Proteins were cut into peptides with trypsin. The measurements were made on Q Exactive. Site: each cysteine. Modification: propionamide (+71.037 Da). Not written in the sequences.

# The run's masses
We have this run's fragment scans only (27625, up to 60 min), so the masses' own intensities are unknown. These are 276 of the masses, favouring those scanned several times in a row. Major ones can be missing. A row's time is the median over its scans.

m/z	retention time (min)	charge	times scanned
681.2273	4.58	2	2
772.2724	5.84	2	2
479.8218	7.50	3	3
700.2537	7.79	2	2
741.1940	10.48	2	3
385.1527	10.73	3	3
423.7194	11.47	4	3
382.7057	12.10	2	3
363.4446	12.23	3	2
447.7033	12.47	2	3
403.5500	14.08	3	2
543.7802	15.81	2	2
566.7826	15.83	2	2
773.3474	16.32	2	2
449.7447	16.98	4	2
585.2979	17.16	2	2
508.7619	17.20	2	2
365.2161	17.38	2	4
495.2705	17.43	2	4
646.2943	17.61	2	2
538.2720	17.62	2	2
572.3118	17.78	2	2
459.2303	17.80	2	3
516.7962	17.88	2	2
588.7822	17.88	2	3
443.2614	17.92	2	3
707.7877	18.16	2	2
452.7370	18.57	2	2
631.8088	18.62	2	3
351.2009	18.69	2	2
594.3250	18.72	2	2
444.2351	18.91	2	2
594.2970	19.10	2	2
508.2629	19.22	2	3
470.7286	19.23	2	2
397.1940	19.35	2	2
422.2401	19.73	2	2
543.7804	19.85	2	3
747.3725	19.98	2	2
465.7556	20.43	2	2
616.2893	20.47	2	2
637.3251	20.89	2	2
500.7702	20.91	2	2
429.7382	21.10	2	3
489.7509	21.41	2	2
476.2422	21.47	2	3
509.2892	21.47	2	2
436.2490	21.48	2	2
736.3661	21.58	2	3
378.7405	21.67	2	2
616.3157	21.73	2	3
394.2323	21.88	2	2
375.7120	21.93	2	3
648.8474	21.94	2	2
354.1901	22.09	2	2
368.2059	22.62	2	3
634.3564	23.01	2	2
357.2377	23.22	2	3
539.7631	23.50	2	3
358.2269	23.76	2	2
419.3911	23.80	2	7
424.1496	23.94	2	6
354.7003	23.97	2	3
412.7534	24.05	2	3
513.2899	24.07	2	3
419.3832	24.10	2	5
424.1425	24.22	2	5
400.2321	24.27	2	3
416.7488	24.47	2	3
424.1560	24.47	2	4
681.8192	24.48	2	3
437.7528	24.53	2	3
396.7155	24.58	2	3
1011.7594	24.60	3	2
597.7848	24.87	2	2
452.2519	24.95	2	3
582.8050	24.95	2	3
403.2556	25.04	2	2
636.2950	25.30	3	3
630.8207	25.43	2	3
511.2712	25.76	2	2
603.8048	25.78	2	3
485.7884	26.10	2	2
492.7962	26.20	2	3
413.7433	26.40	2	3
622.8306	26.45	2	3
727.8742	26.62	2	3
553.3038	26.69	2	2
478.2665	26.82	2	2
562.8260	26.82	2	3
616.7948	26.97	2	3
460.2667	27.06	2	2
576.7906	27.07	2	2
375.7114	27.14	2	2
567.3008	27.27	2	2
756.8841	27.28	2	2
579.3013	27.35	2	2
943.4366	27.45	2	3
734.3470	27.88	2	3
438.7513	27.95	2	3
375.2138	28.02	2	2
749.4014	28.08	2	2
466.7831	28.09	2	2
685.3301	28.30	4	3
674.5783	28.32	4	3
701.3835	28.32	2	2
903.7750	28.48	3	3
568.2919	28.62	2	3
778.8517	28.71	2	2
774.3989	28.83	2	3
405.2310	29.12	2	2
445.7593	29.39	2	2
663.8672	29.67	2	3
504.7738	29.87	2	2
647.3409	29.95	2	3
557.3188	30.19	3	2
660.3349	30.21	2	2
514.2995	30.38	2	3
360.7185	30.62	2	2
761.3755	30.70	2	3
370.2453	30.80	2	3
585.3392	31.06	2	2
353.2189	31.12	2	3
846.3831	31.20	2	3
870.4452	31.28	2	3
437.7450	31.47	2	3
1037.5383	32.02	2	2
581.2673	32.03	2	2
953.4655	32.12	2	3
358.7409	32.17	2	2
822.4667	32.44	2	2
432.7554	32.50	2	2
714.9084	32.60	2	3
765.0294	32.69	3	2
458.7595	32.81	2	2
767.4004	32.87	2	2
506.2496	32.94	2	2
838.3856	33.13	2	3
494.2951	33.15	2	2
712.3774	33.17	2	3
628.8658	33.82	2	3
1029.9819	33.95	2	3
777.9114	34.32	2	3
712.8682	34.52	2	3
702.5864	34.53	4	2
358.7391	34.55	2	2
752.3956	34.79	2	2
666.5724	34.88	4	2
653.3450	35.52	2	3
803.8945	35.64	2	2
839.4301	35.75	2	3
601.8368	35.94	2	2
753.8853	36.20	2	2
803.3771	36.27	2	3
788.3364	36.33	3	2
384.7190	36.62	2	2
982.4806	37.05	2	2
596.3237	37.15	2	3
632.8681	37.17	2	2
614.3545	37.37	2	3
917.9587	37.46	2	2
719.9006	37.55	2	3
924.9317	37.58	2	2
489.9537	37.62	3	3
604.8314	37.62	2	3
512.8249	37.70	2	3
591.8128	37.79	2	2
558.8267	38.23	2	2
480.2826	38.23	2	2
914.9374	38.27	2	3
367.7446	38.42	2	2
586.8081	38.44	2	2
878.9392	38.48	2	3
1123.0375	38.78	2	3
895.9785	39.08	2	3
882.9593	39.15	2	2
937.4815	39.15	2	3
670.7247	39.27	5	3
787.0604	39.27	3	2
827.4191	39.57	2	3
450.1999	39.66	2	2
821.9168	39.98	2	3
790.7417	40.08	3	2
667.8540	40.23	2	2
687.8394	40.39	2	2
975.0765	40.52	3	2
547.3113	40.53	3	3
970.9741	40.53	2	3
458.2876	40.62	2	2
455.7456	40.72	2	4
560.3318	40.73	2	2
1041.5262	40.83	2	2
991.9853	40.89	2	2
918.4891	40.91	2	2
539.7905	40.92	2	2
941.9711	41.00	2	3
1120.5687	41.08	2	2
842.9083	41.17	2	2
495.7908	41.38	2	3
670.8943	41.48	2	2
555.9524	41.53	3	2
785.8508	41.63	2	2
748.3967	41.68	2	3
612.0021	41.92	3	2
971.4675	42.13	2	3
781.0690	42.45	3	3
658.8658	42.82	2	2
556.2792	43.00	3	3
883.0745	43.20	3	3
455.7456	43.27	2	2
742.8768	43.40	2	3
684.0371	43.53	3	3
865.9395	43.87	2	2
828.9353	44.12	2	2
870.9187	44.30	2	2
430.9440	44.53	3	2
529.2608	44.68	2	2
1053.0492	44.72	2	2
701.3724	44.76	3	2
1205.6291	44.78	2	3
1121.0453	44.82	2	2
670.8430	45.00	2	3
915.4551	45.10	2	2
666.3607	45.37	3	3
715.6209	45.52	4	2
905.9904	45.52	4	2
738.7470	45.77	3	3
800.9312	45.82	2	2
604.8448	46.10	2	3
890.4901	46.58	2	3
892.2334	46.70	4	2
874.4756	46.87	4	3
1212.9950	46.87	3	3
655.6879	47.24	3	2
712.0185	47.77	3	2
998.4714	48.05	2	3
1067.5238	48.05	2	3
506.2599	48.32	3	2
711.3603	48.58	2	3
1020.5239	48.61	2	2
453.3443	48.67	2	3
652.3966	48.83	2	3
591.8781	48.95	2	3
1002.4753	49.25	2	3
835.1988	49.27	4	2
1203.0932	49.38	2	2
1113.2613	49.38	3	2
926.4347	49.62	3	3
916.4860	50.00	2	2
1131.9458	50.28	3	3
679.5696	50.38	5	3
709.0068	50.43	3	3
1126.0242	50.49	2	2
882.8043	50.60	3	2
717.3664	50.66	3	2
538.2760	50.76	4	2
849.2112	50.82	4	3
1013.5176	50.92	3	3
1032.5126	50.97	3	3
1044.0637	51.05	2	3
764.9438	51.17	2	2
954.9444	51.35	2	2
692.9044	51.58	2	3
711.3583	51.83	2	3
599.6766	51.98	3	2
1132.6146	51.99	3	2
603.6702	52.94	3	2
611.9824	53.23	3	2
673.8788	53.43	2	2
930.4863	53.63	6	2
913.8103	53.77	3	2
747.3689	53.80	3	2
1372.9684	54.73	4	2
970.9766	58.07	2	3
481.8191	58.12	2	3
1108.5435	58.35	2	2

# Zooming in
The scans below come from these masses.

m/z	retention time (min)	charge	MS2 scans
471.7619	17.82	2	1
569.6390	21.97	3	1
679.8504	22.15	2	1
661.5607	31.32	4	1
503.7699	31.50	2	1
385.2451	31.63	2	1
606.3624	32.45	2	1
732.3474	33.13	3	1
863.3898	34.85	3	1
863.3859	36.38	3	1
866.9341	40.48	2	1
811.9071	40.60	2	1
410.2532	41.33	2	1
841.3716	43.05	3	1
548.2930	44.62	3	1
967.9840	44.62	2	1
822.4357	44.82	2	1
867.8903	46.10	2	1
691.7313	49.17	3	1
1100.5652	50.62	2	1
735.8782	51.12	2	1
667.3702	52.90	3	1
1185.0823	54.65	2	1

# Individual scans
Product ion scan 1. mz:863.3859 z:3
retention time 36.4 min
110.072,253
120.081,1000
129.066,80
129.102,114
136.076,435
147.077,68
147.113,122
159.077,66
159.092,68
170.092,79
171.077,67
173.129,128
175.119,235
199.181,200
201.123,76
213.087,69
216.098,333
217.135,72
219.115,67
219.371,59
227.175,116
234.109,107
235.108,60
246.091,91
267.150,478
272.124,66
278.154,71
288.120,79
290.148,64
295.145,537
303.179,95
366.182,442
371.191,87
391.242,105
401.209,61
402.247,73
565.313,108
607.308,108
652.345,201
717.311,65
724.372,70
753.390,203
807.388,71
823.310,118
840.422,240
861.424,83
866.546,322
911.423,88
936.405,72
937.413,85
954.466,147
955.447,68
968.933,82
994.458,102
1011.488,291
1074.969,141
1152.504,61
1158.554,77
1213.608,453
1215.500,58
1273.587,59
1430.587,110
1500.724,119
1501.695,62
Assigned peaks: 175.119 [y1], 303.179 [y2], 402.247 [y3], 565.313 [y4], 652.345 [y5], 753.390 [y6], 840.422 [y7], 954.466 [y8], 1011.488 [y9], 1158.554 [y10], 1273.587 [y11], 216.098 [b2], 1152.504 [b10], 1430.587 [b12], 994.458 [y9-NH3], 173.129 [internal-SL-CO], 201.123 [internal-SL], 110.072 [H immonium], 120.081 [F immonium], 136.076 [Y immonium]
Peptide call: TNYSLTHN(+0.98)GYYDFGNSTSYVQR [very likely, 90%]

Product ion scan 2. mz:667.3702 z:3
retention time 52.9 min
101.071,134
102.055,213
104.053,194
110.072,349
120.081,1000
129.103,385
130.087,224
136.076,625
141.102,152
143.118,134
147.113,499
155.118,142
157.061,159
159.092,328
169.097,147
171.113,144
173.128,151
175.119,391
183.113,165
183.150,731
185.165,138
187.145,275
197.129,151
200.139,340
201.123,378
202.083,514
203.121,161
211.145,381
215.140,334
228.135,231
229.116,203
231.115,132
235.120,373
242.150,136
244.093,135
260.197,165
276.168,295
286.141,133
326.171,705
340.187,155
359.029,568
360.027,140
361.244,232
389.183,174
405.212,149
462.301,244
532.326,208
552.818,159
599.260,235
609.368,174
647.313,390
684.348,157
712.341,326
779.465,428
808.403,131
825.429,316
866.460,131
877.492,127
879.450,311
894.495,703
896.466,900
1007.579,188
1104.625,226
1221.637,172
Assigned peaks: 147.113 [y1], 260.197 [y2], 361.244 [y3], 462.301 [y4], 609.368 [y5], 779.465 [y7], 894.495 [y8], 1007.579 [y9], 1104.625 [y10], 552.818 [y10^2], 202.083 [b2], 599.260 [b5], 712.341 [b6], 825.429 [b7], 896.466 [b8], 1221.637 [b11], 129.103 [y1-H2O], 130.087 [y1-NH3], 808.403 [b7-NH3], 879.450 [b8-NH3], 684.348 [a6], 141.102 [internal-AP-CO], 143.118 [internal-LG-CO], 169.097 [internal-AP], 171.113 [internal-LG], 183.150 [internal-PL-CO], 187.145 [internal-TL-CO], 197.129 [internal-TL-H2O], 211.145 [internal-PL], 215.140 [internal-TL], 235.120 [internal-PH], 286.141 [internal-DLG], 326.171 [internal-PLD], 532.326 [internal-PHLLA], 110.072 [H immonium], 120.081 [F immonium], 136.076 [Y immonium]
Peptide call: SNYPHLLAPLDLGFTTLK [near certain, 99%]

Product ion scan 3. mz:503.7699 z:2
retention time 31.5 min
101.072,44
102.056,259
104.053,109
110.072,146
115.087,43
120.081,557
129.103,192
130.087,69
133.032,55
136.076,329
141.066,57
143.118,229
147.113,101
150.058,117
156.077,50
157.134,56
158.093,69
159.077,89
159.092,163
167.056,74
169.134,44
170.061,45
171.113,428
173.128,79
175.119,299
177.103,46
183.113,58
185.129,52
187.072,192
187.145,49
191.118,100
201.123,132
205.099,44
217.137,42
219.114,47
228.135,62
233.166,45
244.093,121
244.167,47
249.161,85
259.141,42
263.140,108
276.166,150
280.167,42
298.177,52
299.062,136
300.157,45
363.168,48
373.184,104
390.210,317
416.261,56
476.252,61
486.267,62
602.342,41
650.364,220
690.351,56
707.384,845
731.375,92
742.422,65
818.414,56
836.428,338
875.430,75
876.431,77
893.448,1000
Assigned peaks: 175.119 [y1], 276.166 [y2], 390.210 [y3], 650.364 [y5], 707.384 [y6], 836.428 [y7], 893.448 [y8], 171.113 [b2], 300.157 [b3], 731.375 [b7], 158.093 [y1-NH3], 259.141 [y2-NH3], 373.184 [y3-NH3], 486.267 [y4-NH3], 690.351 [y6-NH3], 818.414 [y7-H2O], 875.430 [y8-H2O], 143.118 [a2], 159.077 [internal-GE-CO], 177.103 [internal-GF-CO], 187.072 [internal-GE], 205.099 [internal-GF], 228.135 [internal-LN], 244.093 [internal-GEG], 476.252 [internal-FLNT], 102.056 [E immonium], 120.081 [F immonium], 876.431 [y8-H2O iso1]
Peptide call: LGEGFLNTR [near certain, 99%]

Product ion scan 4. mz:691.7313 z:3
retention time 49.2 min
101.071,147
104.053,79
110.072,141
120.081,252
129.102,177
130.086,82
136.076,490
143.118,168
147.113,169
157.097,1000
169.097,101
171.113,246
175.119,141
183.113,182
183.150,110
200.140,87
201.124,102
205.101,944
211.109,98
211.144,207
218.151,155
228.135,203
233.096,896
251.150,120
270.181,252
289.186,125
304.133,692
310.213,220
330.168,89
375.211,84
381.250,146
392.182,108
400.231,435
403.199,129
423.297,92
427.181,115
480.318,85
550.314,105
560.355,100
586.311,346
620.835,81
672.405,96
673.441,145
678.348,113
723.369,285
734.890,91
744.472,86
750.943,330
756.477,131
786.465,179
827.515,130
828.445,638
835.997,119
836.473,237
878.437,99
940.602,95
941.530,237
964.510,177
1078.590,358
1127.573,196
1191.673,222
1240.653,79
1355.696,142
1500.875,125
Assigned peaks: 147.113 [y1], 218.151 [y2], 289.186 [y3], 828.445 [y8], 941.530 [y9], 1078.590 [y10], 1191.673 [y11], 1500.875 [y14], 750.943 [y14^2], 786.465 [y15^2], 835.997 [y16^2], 233.096 [b2], 304.133 [b3], 403.199 [b4], 129.102 [y1-H2O], 130.086 [y1-NH3], 200.140 [y2-H2O], 201.124 [y2-NH3], 205.101 [a2], 143.118 [internal-AV-CO], 169.097 [internal-AP], 171.113 [internal-AV], 183.150 [internal-PL-CO], 211.144 [internal-PL], 251.150 [internal-LH], 270.181 [internal-AVV], 310.213 [internal-PLV], 381.250 [internal-VAPL], 423.297 [internal-PLVL], 427.181 [internal-PAEE], 560.355 [internal-PLVLH], 673.441 [internal-PLVLHL], 104.053 [M immonium], 110.072 [H immonium]
Peptide call: TMAVVAPLVLHLPAEEIAAK [near certain, 99%]
Likely also present: LNTDYLDLYQLHWPQR, 3+, precursor 692.36. Ions: 175.119 [y1], 228.135 [b2], 400.231 [y3], 586.311 [y4], 723.369 [y5], 964.510 [y7], 1127.573 [y8], 1240.653 [y9]

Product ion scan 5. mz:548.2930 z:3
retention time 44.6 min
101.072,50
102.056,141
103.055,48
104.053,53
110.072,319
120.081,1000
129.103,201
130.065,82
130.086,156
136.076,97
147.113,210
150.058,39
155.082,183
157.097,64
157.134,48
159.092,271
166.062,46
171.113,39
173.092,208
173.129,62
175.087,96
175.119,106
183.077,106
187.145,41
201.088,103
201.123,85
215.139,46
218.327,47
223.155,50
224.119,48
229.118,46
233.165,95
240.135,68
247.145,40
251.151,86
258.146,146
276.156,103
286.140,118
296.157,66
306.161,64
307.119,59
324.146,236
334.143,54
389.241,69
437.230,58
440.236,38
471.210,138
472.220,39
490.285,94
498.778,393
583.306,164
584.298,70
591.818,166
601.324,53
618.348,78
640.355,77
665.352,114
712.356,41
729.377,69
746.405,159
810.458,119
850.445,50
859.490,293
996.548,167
Assigned peaks: 147.113 [y1], 276.156 [y2], 389.241 [y3], 490.285 [y4], 618.348 [y5], 746.405 [y6], 859.490 [y7], 996.548 [y8], 498.778 [y8^2], 591.818 [y9^2], 665.352 [y10^2], 201.088 [b2], 129.103 [y1-H2O], 130.086 [y1-NH3], 258.146 [y2-H2O], 601.324 [y5-NH3], 729.377 [y6-NH3], 583.306 [y9-NH3^2], 183.077 [b2-H2O], 296.157 [b3-H2O], 102.056 [a1], 173.092 [a2], 187.145 [internal-TL-CO], 215.139 [internal-TL], 223.155 [internal-HL-CO], 251.151 [internal-HL], 324.146 [internal-WH], 437.230 [internal-WHL], 584.298 [internal-LFWH], 101.072 [Q immonium], 110.072 [H immonium], 120.081 [F immonium], 159.092 [W immonium]
Peptide call: EALFWHLQQTLEK [near certain, 99%]

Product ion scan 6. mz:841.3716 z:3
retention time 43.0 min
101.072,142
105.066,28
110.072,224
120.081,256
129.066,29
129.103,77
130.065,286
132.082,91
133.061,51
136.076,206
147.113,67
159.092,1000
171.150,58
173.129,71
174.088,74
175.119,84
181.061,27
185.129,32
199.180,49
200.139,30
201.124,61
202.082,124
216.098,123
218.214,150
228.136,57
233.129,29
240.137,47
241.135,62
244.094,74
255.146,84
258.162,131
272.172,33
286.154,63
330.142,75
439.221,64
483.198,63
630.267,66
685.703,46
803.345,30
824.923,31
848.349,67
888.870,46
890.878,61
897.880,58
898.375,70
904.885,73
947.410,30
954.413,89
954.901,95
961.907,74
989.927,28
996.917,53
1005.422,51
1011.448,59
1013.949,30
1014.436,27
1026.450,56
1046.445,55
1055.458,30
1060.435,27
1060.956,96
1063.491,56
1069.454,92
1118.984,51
Assigned peaks: none
Peptide call: no confident match

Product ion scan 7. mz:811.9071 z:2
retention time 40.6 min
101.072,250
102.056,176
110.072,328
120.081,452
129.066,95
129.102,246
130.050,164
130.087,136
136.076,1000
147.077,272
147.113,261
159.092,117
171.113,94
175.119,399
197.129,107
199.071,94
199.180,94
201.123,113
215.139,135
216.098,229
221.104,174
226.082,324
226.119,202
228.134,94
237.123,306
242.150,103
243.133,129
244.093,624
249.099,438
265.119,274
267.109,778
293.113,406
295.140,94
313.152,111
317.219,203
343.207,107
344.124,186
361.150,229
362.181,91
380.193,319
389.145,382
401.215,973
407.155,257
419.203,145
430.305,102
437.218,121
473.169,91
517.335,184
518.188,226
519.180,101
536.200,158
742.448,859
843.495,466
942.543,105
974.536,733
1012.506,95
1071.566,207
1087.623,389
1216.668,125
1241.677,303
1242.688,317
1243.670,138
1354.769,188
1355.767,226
Assigned peaks: 147.113 [y1], 317.219 [y3], 430.305 [y4], 517.335 [y5], 742.448 [y7], 843.495 [y8], 974.536 [y9], 1087.623 [y10], 1216.668 [y11], 244.093 [b2], 407.155 [b3], 536.200 [b4], 129.102 [y1-H2O], 130.087 [y1-NH3], 226.082 [b2-H2O], 389.145 [b3-H2O], 518.188 [b4-H2O], 102.056 [a1], 216.098 [a2], 171.113 [internal-IG], 201.123 [internal-SI], 215.139 [internal-EI-CO], 226.119 [internal-PQ], 243.133 [internal-EI], 265.119 [internal-YE-CO], 293.113 [internal-YE], 295.140 [internal-PQS-H2O], 313.152 [internal-PQS], 101.072 [Q immonium], 136.076 [Y immonium]
Peptide call: ENYEIMTPQSIGLK [near certain, 99%]

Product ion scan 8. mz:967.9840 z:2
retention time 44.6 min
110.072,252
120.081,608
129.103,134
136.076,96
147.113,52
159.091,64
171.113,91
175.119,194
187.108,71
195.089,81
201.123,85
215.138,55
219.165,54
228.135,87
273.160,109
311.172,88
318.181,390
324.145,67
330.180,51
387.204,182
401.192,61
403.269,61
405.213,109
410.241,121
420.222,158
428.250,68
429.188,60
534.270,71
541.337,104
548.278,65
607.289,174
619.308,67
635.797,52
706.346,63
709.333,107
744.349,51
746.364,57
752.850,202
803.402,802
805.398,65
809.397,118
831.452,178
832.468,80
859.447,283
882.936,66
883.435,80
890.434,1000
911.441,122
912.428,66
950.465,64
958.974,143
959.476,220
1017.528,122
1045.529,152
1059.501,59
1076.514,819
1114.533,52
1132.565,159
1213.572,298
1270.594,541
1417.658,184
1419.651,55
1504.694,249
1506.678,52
Assigned peaks: 175.119 [y1], 420.222 [y4], 548.278 [y5], 619.308 [y6], 706.346 [y7], 803.402 [y8], 890.434 [y9], 1076.514 [y10], 1213.572 [y11], 607.289 [y11^2], 1270.594 [y12], 635.797 [y12^2], 1417.658 [y13], 709.333 [y13^2], 1504.694 [y14], 752.850 [y14^2], 809.397 [y15^2], 882.936 [y16^2], 911.441 [y17^2], 171.113 [b2], 318.181 [b3], 859.447 [b8], 1045.529 [b9], 1132.565 [b10], 1059.501 [y10-NH3], 1114.533 [b10-H2O], 831.452 [a8], 1017.528 [a9], 958.974 [precursor-H2O^2], 959.476 [precursor-NH3^2], 195.089 [internal-GH], 201.123 [internal-LS], 324.145 [internal-HW], 405.213 [internal-GFLS], 429.188 [internal-SFGH], 110.072 [H immonium], 120.081 [F immonium], 159.091 [W immonium], 883.435 [y16^2 iso1]
Peptide call: IGFLSFGHWSPSAQSGTR [near certain, 99%]

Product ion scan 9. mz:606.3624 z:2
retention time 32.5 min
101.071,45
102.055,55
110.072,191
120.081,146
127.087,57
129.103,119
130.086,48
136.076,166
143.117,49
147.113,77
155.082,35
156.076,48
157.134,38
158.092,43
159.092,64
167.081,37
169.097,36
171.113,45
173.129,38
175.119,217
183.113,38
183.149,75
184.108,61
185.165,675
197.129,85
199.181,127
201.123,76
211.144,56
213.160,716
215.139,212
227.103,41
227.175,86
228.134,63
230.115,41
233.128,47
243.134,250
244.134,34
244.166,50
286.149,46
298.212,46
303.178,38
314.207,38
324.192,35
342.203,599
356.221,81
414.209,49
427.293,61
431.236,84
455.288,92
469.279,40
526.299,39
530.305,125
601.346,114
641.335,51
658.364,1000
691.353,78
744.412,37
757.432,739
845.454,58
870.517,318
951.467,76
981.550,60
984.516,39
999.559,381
Assigned peaks: 175.119 [y1], 303.178 [y2], 431.236 [y3], 530.305 [y4], 601.346 [y5], 658.364 [y6], 757.432 [y7], 870.517 [y8], 999.559 [y9], 213.160 [b2], 342.203 [b3], 455.288 [b4], 158.092 [y1-NH3], 286.149 [y2-NH3], 414.209 [y3-NH3], 641.335 [y6-NH3], 981.550 [y9-H2O], 324.192 [b3-H2O], 185.165 [a2], 314.207 [a3], 427.293 [a4], 143.117 [internal-AV-CO], 171.113 [internal-AV], 215.139 [internal-LE-CO], 228.134 [internal-VQ], 243.134 [internal-LE], 356.221 [internal-LEI], 101.071 [Q immonium], 102.055 [E immonium]
Peptide call: VLEIVGAVQQR [near certain, 99%]

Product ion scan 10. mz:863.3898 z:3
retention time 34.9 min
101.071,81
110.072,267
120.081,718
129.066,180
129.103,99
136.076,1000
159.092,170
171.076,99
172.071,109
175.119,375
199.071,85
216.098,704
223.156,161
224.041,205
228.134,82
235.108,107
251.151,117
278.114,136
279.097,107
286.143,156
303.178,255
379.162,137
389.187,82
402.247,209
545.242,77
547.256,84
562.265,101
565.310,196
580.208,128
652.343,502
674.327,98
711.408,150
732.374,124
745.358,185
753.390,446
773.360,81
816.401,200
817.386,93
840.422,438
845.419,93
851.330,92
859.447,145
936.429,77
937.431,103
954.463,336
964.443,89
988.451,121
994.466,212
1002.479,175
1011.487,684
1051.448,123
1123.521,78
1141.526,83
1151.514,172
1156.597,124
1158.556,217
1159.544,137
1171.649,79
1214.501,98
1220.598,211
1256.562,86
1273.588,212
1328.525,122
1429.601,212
Assigned peaks: 175.119 [y1], 303.178 [y2], 402.247 [y3], 565.310 [y4], 652.343 [y5], 753.390 [y6], 840.422 [y7], 954.463 [y8], 1011.487 [y9], 1158.556 [y10], 1273.588 [y11], 216.098 [b2], 379.162 [b3], 817.386 [b7], 988.451 [b9], 1151.514 [b10], 1429.601 [b12], 937.431 [y8-NH3], 994.466 [y9-NH3], 1141.526 [y10-NH3], 1256.562 [y11-NH3], 199.071 [b2-NH3], 1123.521 [a10], 172.071 [internal-NG], 228.134 [internal-VQ], 278.114 [internal-NY], 279.097 [internal-YD], 101.071 [Q immonium], 110.072 [H immonium], 120.081 [F immonium], 136.076 [Y immonium]
Peptide call: TNYSLTHNGYYDFGNSTSYVQR as its M+1 isotope [near certain, 99%]

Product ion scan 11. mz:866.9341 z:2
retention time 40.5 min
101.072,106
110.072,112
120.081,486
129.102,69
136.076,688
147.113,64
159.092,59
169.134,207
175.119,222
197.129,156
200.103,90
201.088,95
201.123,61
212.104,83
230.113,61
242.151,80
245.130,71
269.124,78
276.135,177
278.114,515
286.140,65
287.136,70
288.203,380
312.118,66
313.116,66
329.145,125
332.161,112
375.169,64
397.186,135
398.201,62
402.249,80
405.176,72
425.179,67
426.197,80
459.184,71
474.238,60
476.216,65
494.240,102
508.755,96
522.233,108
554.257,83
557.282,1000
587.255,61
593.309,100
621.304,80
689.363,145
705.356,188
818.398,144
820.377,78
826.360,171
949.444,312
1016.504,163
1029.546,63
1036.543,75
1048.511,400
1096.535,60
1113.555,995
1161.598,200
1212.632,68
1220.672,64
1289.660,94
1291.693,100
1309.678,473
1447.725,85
Assigned peaks: 175.119 [y1], 402.249 [y3], 689.363 [y6], 818.398 [y7], 949.444 [y8], 1048.511 [y9], 1161.598 [y10], 1289.660 [y11], 1447.725 [y13], 286.140 [b3], 426.197 [b5-H2O], 554.257 [b6-H2O], 101.072 [Q immonium]
Peptide call: DGIGTQIVMESAEQVR [near certain, 99%]
Likely also present: GGYFPVPPVDSSQDIR, 2+, precursor 867.43. Ions: 278.114 [b3], 288.203 [y2], 522.233 [b5], 621.304 [b6], 705.356 [y6], 820.377 [y7], 1016.504 [y9], 1113.555 [y10], 1212.632 [y11], 1309.678 [y12]

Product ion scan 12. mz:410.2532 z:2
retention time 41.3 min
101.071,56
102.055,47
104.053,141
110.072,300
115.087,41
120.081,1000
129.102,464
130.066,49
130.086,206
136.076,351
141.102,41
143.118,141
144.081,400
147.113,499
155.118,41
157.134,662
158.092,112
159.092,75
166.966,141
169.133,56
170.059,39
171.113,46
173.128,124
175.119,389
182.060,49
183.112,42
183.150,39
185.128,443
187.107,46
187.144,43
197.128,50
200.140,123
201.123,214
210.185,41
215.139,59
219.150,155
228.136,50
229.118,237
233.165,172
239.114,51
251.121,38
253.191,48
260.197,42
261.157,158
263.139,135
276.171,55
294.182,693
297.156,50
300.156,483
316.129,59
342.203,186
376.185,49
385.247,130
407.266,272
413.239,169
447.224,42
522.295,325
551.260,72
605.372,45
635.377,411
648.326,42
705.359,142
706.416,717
Assigned peaks: 147.113 [y1], 294.182 [y2], 407.266 [y3], 522.295 [y4], 635.377 [y5], 706.416 [y6], 185.128 [b2], 413.239 [b4], 129.102 [y1-H2O], 130.086 [y1-NH3], 276.171 [y2-H2O], 157.134 [a2], 385.247 [a4], 201.123 [internal-LD-CO], 229.118 [internal-LD], 300.156 [internal-ALD], 342.203 [internal-LDL], 376.185 [internal-DLF], 120.081 [F immonium]
Peptide call: IALDLFK [near certain, 99%]

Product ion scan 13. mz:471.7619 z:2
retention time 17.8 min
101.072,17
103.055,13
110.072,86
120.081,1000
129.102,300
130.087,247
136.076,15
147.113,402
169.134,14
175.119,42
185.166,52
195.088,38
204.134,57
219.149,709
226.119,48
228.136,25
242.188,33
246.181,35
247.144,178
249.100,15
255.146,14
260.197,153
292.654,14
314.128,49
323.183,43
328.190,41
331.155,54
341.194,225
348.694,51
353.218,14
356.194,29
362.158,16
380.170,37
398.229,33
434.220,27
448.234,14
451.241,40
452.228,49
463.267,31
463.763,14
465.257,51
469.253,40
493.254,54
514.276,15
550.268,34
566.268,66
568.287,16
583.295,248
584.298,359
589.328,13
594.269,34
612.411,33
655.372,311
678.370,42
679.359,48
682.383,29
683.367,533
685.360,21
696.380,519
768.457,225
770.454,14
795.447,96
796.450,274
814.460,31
Assigned peaks: 147.113 [y1], 204.134 [y2], 341.194 [y3], 469.253 [y4], 583.295 [y5], 696.380 [y6], 348.694 [y6^2], 795.447 [y7], 398.229 [y7^2], 247.144 [b2], 129.102 [y1-H2O], 130.087 [y1-NH3], 323.183 [y3-H2O], 451.241 [y4-H2O], 452.228 [y4-NH3], 566.268 [y5-NH3], 679.359 [y6-NH3], 219.149 [a2], 195.088 [internal-HG], 228.136 [internal-IN], 356.194 [internal-INQ], 380.170 [internal-NQH], 493.254 [internal-INQH], 101.072 [Q immonium], 110.072 [H immonium], 120.081 [F immonium]
Peptide call: FVINQHGK [near certain, 99%]

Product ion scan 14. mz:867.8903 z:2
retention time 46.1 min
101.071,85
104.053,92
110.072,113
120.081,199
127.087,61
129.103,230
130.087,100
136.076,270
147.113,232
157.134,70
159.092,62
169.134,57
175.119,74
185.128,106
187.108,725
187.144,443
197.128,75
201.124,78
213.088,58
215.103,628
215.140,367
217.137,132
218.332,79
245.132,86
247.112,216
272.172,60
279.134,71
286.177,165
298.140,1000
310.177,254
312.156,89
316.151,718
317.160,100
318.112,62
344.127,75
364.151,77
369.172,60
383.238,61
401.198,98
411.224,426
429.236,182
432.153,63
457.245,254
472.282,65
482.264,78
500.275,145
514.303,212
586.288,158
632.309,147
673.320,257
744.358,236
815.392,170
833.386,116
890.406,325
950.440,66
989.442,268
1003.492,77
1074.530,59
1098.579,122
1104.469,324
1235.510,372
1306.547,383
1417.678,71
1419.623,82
Assigned peaks: 147.113 [y1], 310.177 [y2], 457.245 [y3], 586.288 [y4], 673.320 [y5], 744.358 [y6], 815.392 [y7], 989.442 [y8], 1104.469 [y9], 1235.510 [y10], 1306.547 [y11], 1419.623 [y12], 215.103 [b2], 316.151 [b3], 429.236 [b4], 500.275 [b5], 129.103 [y1-H2O], 130.087 [y1-NH3], 298.140 [b3-H2O], 411.224 [b4-H2O], 482.264 [b5-H2O], 187.108 [a2], 157.134 [internal-LA-CO], 185.128 [internal-LA], 187.144 [internal-TL-CO], 197.128 [internal-TL-H2O], 201.124 [internal-VT], 215.140 [internal-TL], 286.177 [internal-TLA], 318.112 [internal-AMD], 364.151 [internal-SEF], 432.153 [internal-DCAA], 104.053 [M immonium], 120.081 [F immonium], 136.076 [Y immonium]
Peptide call: DVTLAMDCAASEFYK [near certain, 99%]
Likely also present: GAEQMNSFKPDVIIALGGGSPMDAAK, 3+, precursor 868.77. Ions: 632.309 [y6], 833.386 [y9], 890.406 [y10], 1003.492 [y11], 1074.530 [y12], 1417.678 [b13]

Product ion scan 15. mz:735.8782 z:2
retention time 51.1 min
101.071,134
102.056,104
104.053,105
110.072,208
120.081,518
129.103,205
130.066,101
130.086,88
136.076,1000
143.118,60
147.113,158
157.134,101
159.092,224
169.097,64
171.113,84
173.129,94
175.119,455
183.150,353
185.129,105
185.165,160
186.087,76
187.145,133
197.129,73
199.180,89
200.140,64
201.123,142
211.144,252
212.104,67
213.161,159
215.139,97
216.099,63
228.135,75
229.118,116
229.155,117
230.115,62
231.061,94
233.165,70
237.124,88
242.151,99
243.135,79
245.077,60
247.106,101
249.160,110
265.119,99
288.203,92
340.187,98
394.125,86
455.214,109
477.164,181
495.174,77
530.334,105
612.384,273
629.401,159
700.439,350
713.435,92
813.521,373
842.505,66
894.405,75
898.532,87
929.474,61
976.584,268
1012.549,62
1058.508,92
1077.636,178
Assigned peaks: 175.119 [y1], 288.203 [y2], 530.334 [y4], 629.401 [y5], 700.439 [y6], 813.521 [y7], 976.584 [y8], 1077.636 [y9], 231.061 [b2], 394.125 [b3], 495.174 [b4], 477.164 [b4-H2O], 102.056 [E immonium], 136.076 [Y immonium]
Peptide call: DDYTYLAVEIIR [near certain, 99%]

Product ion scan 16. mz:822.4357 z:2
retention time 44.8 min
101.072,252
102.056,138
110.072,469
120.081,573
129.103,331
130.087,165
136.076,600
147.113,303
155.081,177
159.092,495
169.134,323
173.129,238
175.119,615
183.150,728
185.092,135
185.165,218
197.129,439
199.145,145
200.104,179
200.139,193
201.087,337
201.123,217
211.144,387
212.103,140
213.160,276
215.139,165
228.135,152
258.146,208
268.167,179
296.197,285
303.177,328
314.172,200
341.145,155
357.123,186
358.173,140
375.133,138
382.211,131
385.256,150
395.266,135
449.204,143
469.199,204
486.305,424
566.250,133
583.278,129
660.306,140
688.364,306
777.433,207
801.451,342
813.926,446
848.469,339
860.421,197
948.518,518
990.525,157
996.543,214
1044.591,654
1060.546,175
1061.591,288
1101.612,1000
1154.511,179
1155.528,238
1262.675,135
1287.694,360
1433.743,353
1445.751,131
Assigned peaks: 175.119 [y1], 385.256 [y3], 486.305 [y4], 688.364 [y6], 801.451 [y7], 948.518 [y8], 1061.591 [y9], 1262.675 [y11], 1433.743 [y13], 211.144 [b2], 268.167 [b3], 382.211 [b4], 183.150 [a2], 813.926 [precursor-NH3^2], 120.081 [F immonium]
Peptide call: PLGNSNLFLSDTPLR [very likely, 90%]

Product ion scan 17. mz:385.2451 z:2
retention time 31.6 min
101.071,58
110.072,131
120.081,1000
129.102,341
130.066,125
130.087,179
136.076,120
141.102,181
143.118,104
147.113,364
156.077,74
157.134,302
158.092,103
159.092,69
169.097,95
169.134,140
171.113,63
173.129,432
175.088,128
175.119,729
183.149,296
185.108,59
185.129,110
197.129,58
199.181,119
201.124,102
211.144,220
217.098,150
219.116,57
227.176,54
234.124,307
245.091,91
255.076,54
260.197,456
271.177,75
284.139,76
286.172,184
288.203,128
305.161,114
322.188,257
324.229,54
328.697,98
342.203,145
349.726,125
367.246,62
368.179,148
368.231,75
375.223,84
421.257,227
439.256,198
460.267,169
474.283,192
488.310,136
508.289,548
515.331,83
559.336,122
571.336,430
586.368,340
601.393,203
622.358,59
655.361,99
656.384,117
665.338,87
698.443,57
Assigned peaks: 147.113 [y1], 260.197 [y2], 375.223 [y3], 488.310 [y4], 601.393 [y5], 698.443 [y6], 349.726 [y6^2], 169.097 [b2], 129.102 [y1-H2O], 130.087 [y1-NH3], 141.102 [a2]
Peptide call: APLLDLK [toss-up, 50%]; else APLIDLK [toss-up, 50%]

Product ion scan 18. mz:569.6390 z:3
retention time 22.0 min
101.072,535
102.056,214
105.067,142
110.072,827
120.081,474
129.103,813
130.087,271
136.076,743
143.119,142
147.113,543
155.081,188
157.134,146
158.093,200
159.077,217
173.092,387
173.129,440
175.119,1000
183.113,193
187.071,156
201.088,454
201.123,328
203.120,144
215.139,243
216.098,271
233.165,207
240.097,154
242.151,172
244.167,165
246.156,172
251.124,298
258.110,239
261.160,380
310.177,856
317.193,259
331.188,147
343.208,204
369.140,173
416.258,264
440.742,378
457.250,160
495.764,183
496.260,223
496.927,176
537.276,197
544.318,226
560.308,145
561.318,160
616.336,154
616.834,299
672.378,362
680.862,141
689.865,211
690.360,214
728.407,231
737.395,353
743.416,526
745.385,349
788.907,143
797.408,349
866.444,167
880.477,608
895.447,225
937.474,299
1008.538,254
Assigned peaks: 175.119 [y1], 246.156 [y2], 317.193 [y3], 416.258 [y4], 544.318 [y5], 672.378 [y6], 743.416 [y7], 880.477 [y8], 440.742 [y8^2], 1008.538 [y9], 561.318 [y10^2], 689.865 [y12^2], 797.408 [y14^2], 201.123 [b2], 158.093 [y1-NH3], 496.260 [y9-NH3^2], 616.834 [y11-NH3^2], 680.862 [y12-H2O^2], 745.385 [y13-NH3^2], 183.113 [b2-H2O], 173.129 [a2], 216.098 [internal-SQ], 240.097 [internal-QE-H2O], 242.151 [internal-QL], 258.110 [internal-QE], 101.072 [Q immonium], 102.056 [E immonium], 110.072 [H immonium], 690.360 [y12^2 iso1]
Peptide call: LSQEQLQHAQQVAAR [near certain, 99%]

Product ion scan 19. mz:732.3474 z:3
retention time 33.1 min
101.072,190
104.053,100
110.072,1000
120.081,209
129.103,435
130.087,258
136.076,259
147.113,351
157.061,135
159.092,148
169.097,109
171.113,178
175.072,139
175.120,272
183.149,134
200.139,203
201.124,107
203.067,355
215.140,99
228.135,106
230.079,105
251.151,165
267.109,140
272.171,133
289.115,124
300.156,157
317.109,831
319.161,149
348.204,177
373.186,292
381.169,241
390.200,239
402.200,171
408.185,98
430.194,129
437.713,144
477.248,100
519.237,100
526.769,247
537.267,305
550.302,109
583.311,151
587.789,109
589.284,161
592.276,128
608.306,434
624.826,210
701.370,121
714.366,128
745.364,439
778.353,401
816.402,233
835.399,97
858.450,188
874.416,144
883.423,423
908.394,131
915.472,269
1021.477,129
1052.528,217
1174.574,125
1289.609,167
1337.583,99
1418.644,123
Assigned peaks: 147.113 [y1], 319.161 [y3], 390.200 [y4], 537.267 [y5], 608.306 [y6], 745.364 [y7], 373.186 [y7^2], 858.450 [y8], 1174.574 [y11], 587.789 [y11^2], 1289.609 [y12], 1418.644 [y13], 778.353 [y14^2], 883.423 [y16^2], 203.067 [b2], 317.109 [b3], 430.194 [b4], 1337.583 [b12], 129.103 [y1-H2O], 130.087 [y1-NH3], 874.416 [y16-H2O^2], 175.072 [a2], 289.115 [a3], 402.200 [a4], 200.139 [internal-NL-CO], 228.135 [internal-NL], 230.079 [internal-DN], 251.151 [internal-LH], 267.109 [internal-HE], 348.204 [internal-PLH], 477.248 [internal-PLHE], 592.276 [internal-PLHEN(+0.98)], 101.072 [Q immonium], 104.053 [M immonium], 110.072 [H immonium], 120.081 [F immonium]
Peptide call: SDNLPLHEN(+0.98)GMQIHAFAGDK [near certain, 99%]

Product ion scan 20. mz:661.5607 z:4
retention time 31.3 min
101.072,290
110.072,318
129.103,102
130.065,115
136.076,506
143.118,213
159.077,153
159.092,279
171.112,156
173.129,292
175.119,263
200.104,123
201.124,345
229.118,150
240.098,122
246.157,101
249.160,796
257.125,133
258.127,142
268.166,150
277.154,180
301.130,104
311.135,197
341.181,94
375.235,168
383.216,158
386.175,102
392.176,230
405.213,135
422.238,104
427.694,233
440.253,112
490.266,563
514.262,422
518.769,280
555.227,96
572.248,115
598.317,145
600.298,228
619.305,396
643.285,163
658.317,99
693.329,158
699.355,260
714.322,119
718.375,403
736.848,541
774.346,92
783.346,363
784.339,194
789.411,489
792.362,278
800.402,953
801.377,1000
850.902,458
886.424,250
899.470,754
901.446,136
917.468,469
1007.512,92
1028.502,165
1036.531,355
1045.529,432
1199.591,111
Assigned peaks: 175.119 [y1], 246.157 [y2], 383.216 [y3], 699.355 [y6], 800.402 [y7], 899.470 [y8], 1036.531 [y9], 518.769 [y9^2], 1199.591 [y10], 600.298 [y10^2], 693.329 [y12^2], 736.848 [y13^2], 801.377 [y14^2], 850.902 [y15^2], 886.424 [y16^2], 258.127 [b2], 572.248 [b5], 643.285 [b6], 714.322 [b7], 792.362 [y14-H2O^2], 555.227 [b5-NH3], 783.346 [b8-H2O], 143.118 [internal-AV-CO], 159.077 [internal-AS], 171.112 [internal-AV], 173.129 [internal-VT-CO], 200.104 [internal-AQ], 201.124 [internal-VT], 229.118 [internal-VE], 301.130 [internal-YH], 101.072 [Q immonium], 110.072 [H immonium], 136.076 [Y immonium], 159.092 [W immonium]
Peptide call: WAQADAASAAVESADYHVTTSQHAR [near certain, 99%]

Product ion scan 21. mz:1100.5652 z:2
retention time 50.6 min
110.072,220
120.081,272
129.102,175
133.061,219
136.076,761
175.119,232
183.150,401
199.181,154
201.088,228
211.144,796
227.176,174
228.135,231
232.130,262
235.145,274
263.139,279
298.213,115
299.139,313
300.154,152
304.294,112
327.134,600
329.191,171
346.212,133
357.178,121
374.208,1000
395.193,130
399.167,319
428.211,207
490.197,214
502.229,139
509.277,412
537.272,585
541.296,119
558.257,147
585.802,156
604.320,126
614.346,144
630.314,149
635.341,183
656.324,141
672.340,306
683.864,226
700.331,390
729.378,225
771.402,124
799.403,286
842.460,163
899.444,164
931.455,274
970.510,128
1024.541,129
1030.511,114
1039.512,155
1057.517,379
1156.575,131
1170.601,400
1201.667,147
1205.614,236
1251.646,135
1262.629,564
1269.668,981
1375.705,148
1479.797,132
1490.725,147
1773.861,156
Assigned peaks: 175.119 [y1], 329.191 [y3], 604.320 [y6], 1205.614 [y12], 1262.629 [y13], 1375.705 [y14], 1490.725 [y15], 1773.861 [y17], 227.176 [b2], 298.213 [b3], 199.181 [a2], 120.081 [F immonium], 136.076 [Y immonium]
Peptide call: LIAEPWDIGPGGYQVGAFPGR [near certain, 98%]

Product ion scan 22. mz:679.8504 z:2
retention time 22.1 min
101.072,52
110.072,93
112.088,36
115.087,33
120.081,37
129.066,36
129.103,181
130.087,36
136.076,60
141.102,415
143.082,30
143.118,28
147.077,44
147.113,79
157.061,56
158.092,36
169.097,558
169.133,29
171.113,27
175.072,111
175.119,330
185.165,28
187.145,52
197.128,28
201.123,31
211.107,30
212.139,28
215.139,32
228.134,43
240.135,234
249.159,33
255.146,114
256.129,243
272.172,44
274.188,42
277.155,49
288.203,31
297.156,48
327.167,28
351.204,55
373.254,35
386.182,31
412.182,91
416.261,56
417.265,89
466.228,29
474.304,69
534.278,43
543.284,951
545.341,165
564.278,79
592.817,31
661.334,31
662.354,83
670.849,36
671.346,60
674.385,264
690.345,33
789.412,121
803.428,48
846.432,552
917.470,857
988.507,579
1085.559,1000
Assigned peaks: 175.119 [y1], 274.188 [y2], 373.254 [y3], 474.304 [y4], 545.341 [y5], 674.385 [y6], 789.412 [y7], 846.432 [y8], 917.470 [y9], 988.507 [y10], 1085.559 [y11], 543.284 [y11^2], 592.817 [y12^2], 175.072 [b2], 158.092 [y1-NH3], 534.278 [y11-H2O^2], 157.061 [b2-H2O], 256.129 [b3-H2O], 147.077 [a2], 670.849 [precursor-H2O^2], 101.072 [internal-AG-CO], 115.087 [internal-AA-CO], 129.066 [internal-AG], 141.102 [internal-PA-CO], 143.082 [internal-AA], 169.097 [internal-PA], 169.133 [internal-VP-CO], 197.128 [internal-VP], 201.123 [internal-TV], 240.135 [internal-PAA], 297.156 [internal-PAAG], 412.182 [internal-PAAGD], 112.088 [R-NH3 immonium]
Peptide call: SSVPAAGDEATVVR [near certain, 99%]

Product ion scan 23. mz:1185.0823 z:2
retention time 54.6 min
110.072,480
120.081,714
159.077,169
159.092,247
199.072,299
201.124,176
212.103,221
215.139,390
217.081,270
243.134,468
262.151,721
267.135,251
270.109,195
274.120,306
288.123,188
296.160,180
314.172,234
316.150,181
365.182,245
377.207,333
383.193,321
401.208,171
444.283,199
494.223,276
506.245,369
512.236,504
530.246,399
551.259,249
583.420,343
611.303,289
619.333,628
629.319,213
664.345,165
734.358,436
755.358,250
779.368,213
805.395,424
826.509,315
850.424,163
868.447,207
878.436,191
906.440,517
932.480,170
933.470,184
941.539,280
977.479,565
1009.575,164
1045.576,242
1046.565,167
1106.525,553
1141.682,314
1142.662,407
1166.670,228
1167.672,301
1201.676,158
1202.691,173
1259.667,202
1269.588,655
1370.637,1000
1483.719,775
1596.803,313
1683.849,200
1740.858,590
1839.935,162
Assigned peaks: 377.207 [y3], 506.245 [y4], 619.333 [y5], 734.358 [y6], 805.395 [y7], 906.440 [y8], 977.479 [y9], 1106.525 [y10], 1269.588 [y11], 1370.637 [y12], 1483.719 [y13], 1596.803 [y14], 1683.849 [y15], 1740.858 [y16], 1839.935 [y17], 243.134 [b2], 314.172 [b3], 401.208 [b4], 530.246 [b5], 629.319 [b6], 296.160 [b3-H2O], 383.193 [b4-H2O], 512.236 [b5-H2O], 611.303 [b6-H2O], 755.358 [b8-H2O], 868.447 [b9-H2O], 215.139 [a2], 159.077 [internal-AS], 199.072 [internal-SE-H2O], 201.124 [internal-SL], 217.081 [internal-SE], 316.150 [internal-SEV]
Peptide call: ELASEVGSLLTYEATADLETEK [near certain, 99%]

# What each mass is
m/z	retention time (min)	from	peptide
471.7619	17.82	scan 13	FVINQHGK
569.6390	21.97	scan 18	LSQEQLQHAQQVAAR
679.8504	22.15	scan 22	SSVPAAGDEATVVR
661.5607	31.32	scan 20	WAQADAASAAVESADYHVTTSQHAR
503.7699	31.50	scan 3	LGEGFLNTR
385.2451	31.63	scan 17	APLLDLK (I or L uncertain)
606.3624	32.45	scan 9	VLEIVGAVQQR
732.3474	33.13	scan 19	SDNLPLHEN(+0.98)GMQIHAFAGDK
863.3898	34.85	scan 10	TNYSLTHNGYYDFGNSTSYVQR as its M+1 isotope
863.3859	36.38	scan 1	TNYSLTHN(+0.98)GYYDFGNSTSYVQR
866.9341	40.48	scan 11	DGIGTQIVMESAEQVR
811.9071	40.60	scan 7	ENYEIMTPQSIGLK
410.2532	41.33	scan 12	IALDLFK
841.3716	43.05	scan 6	not assigned
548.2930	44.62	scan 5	EALFWHLQQTLEK
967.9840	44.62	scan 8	IGFLSFGHWSPSAQSGTR
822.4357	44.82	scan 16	PLGNSNLFLSDTPLR
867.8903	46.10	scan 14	DVTLAMDCAASEFYK
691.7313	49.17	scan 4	TMAVVAPLVLHLPAEEIAAK
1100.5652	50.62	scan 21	LIAEPWDIGPGGYQVGAFPGR
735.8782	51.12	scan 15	DDYTYLAVEIIR
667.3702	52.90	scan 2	SNYPHLLAPLDLGFTTLK
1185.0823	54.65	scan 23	ELASEVGSLLTYEATADLETEK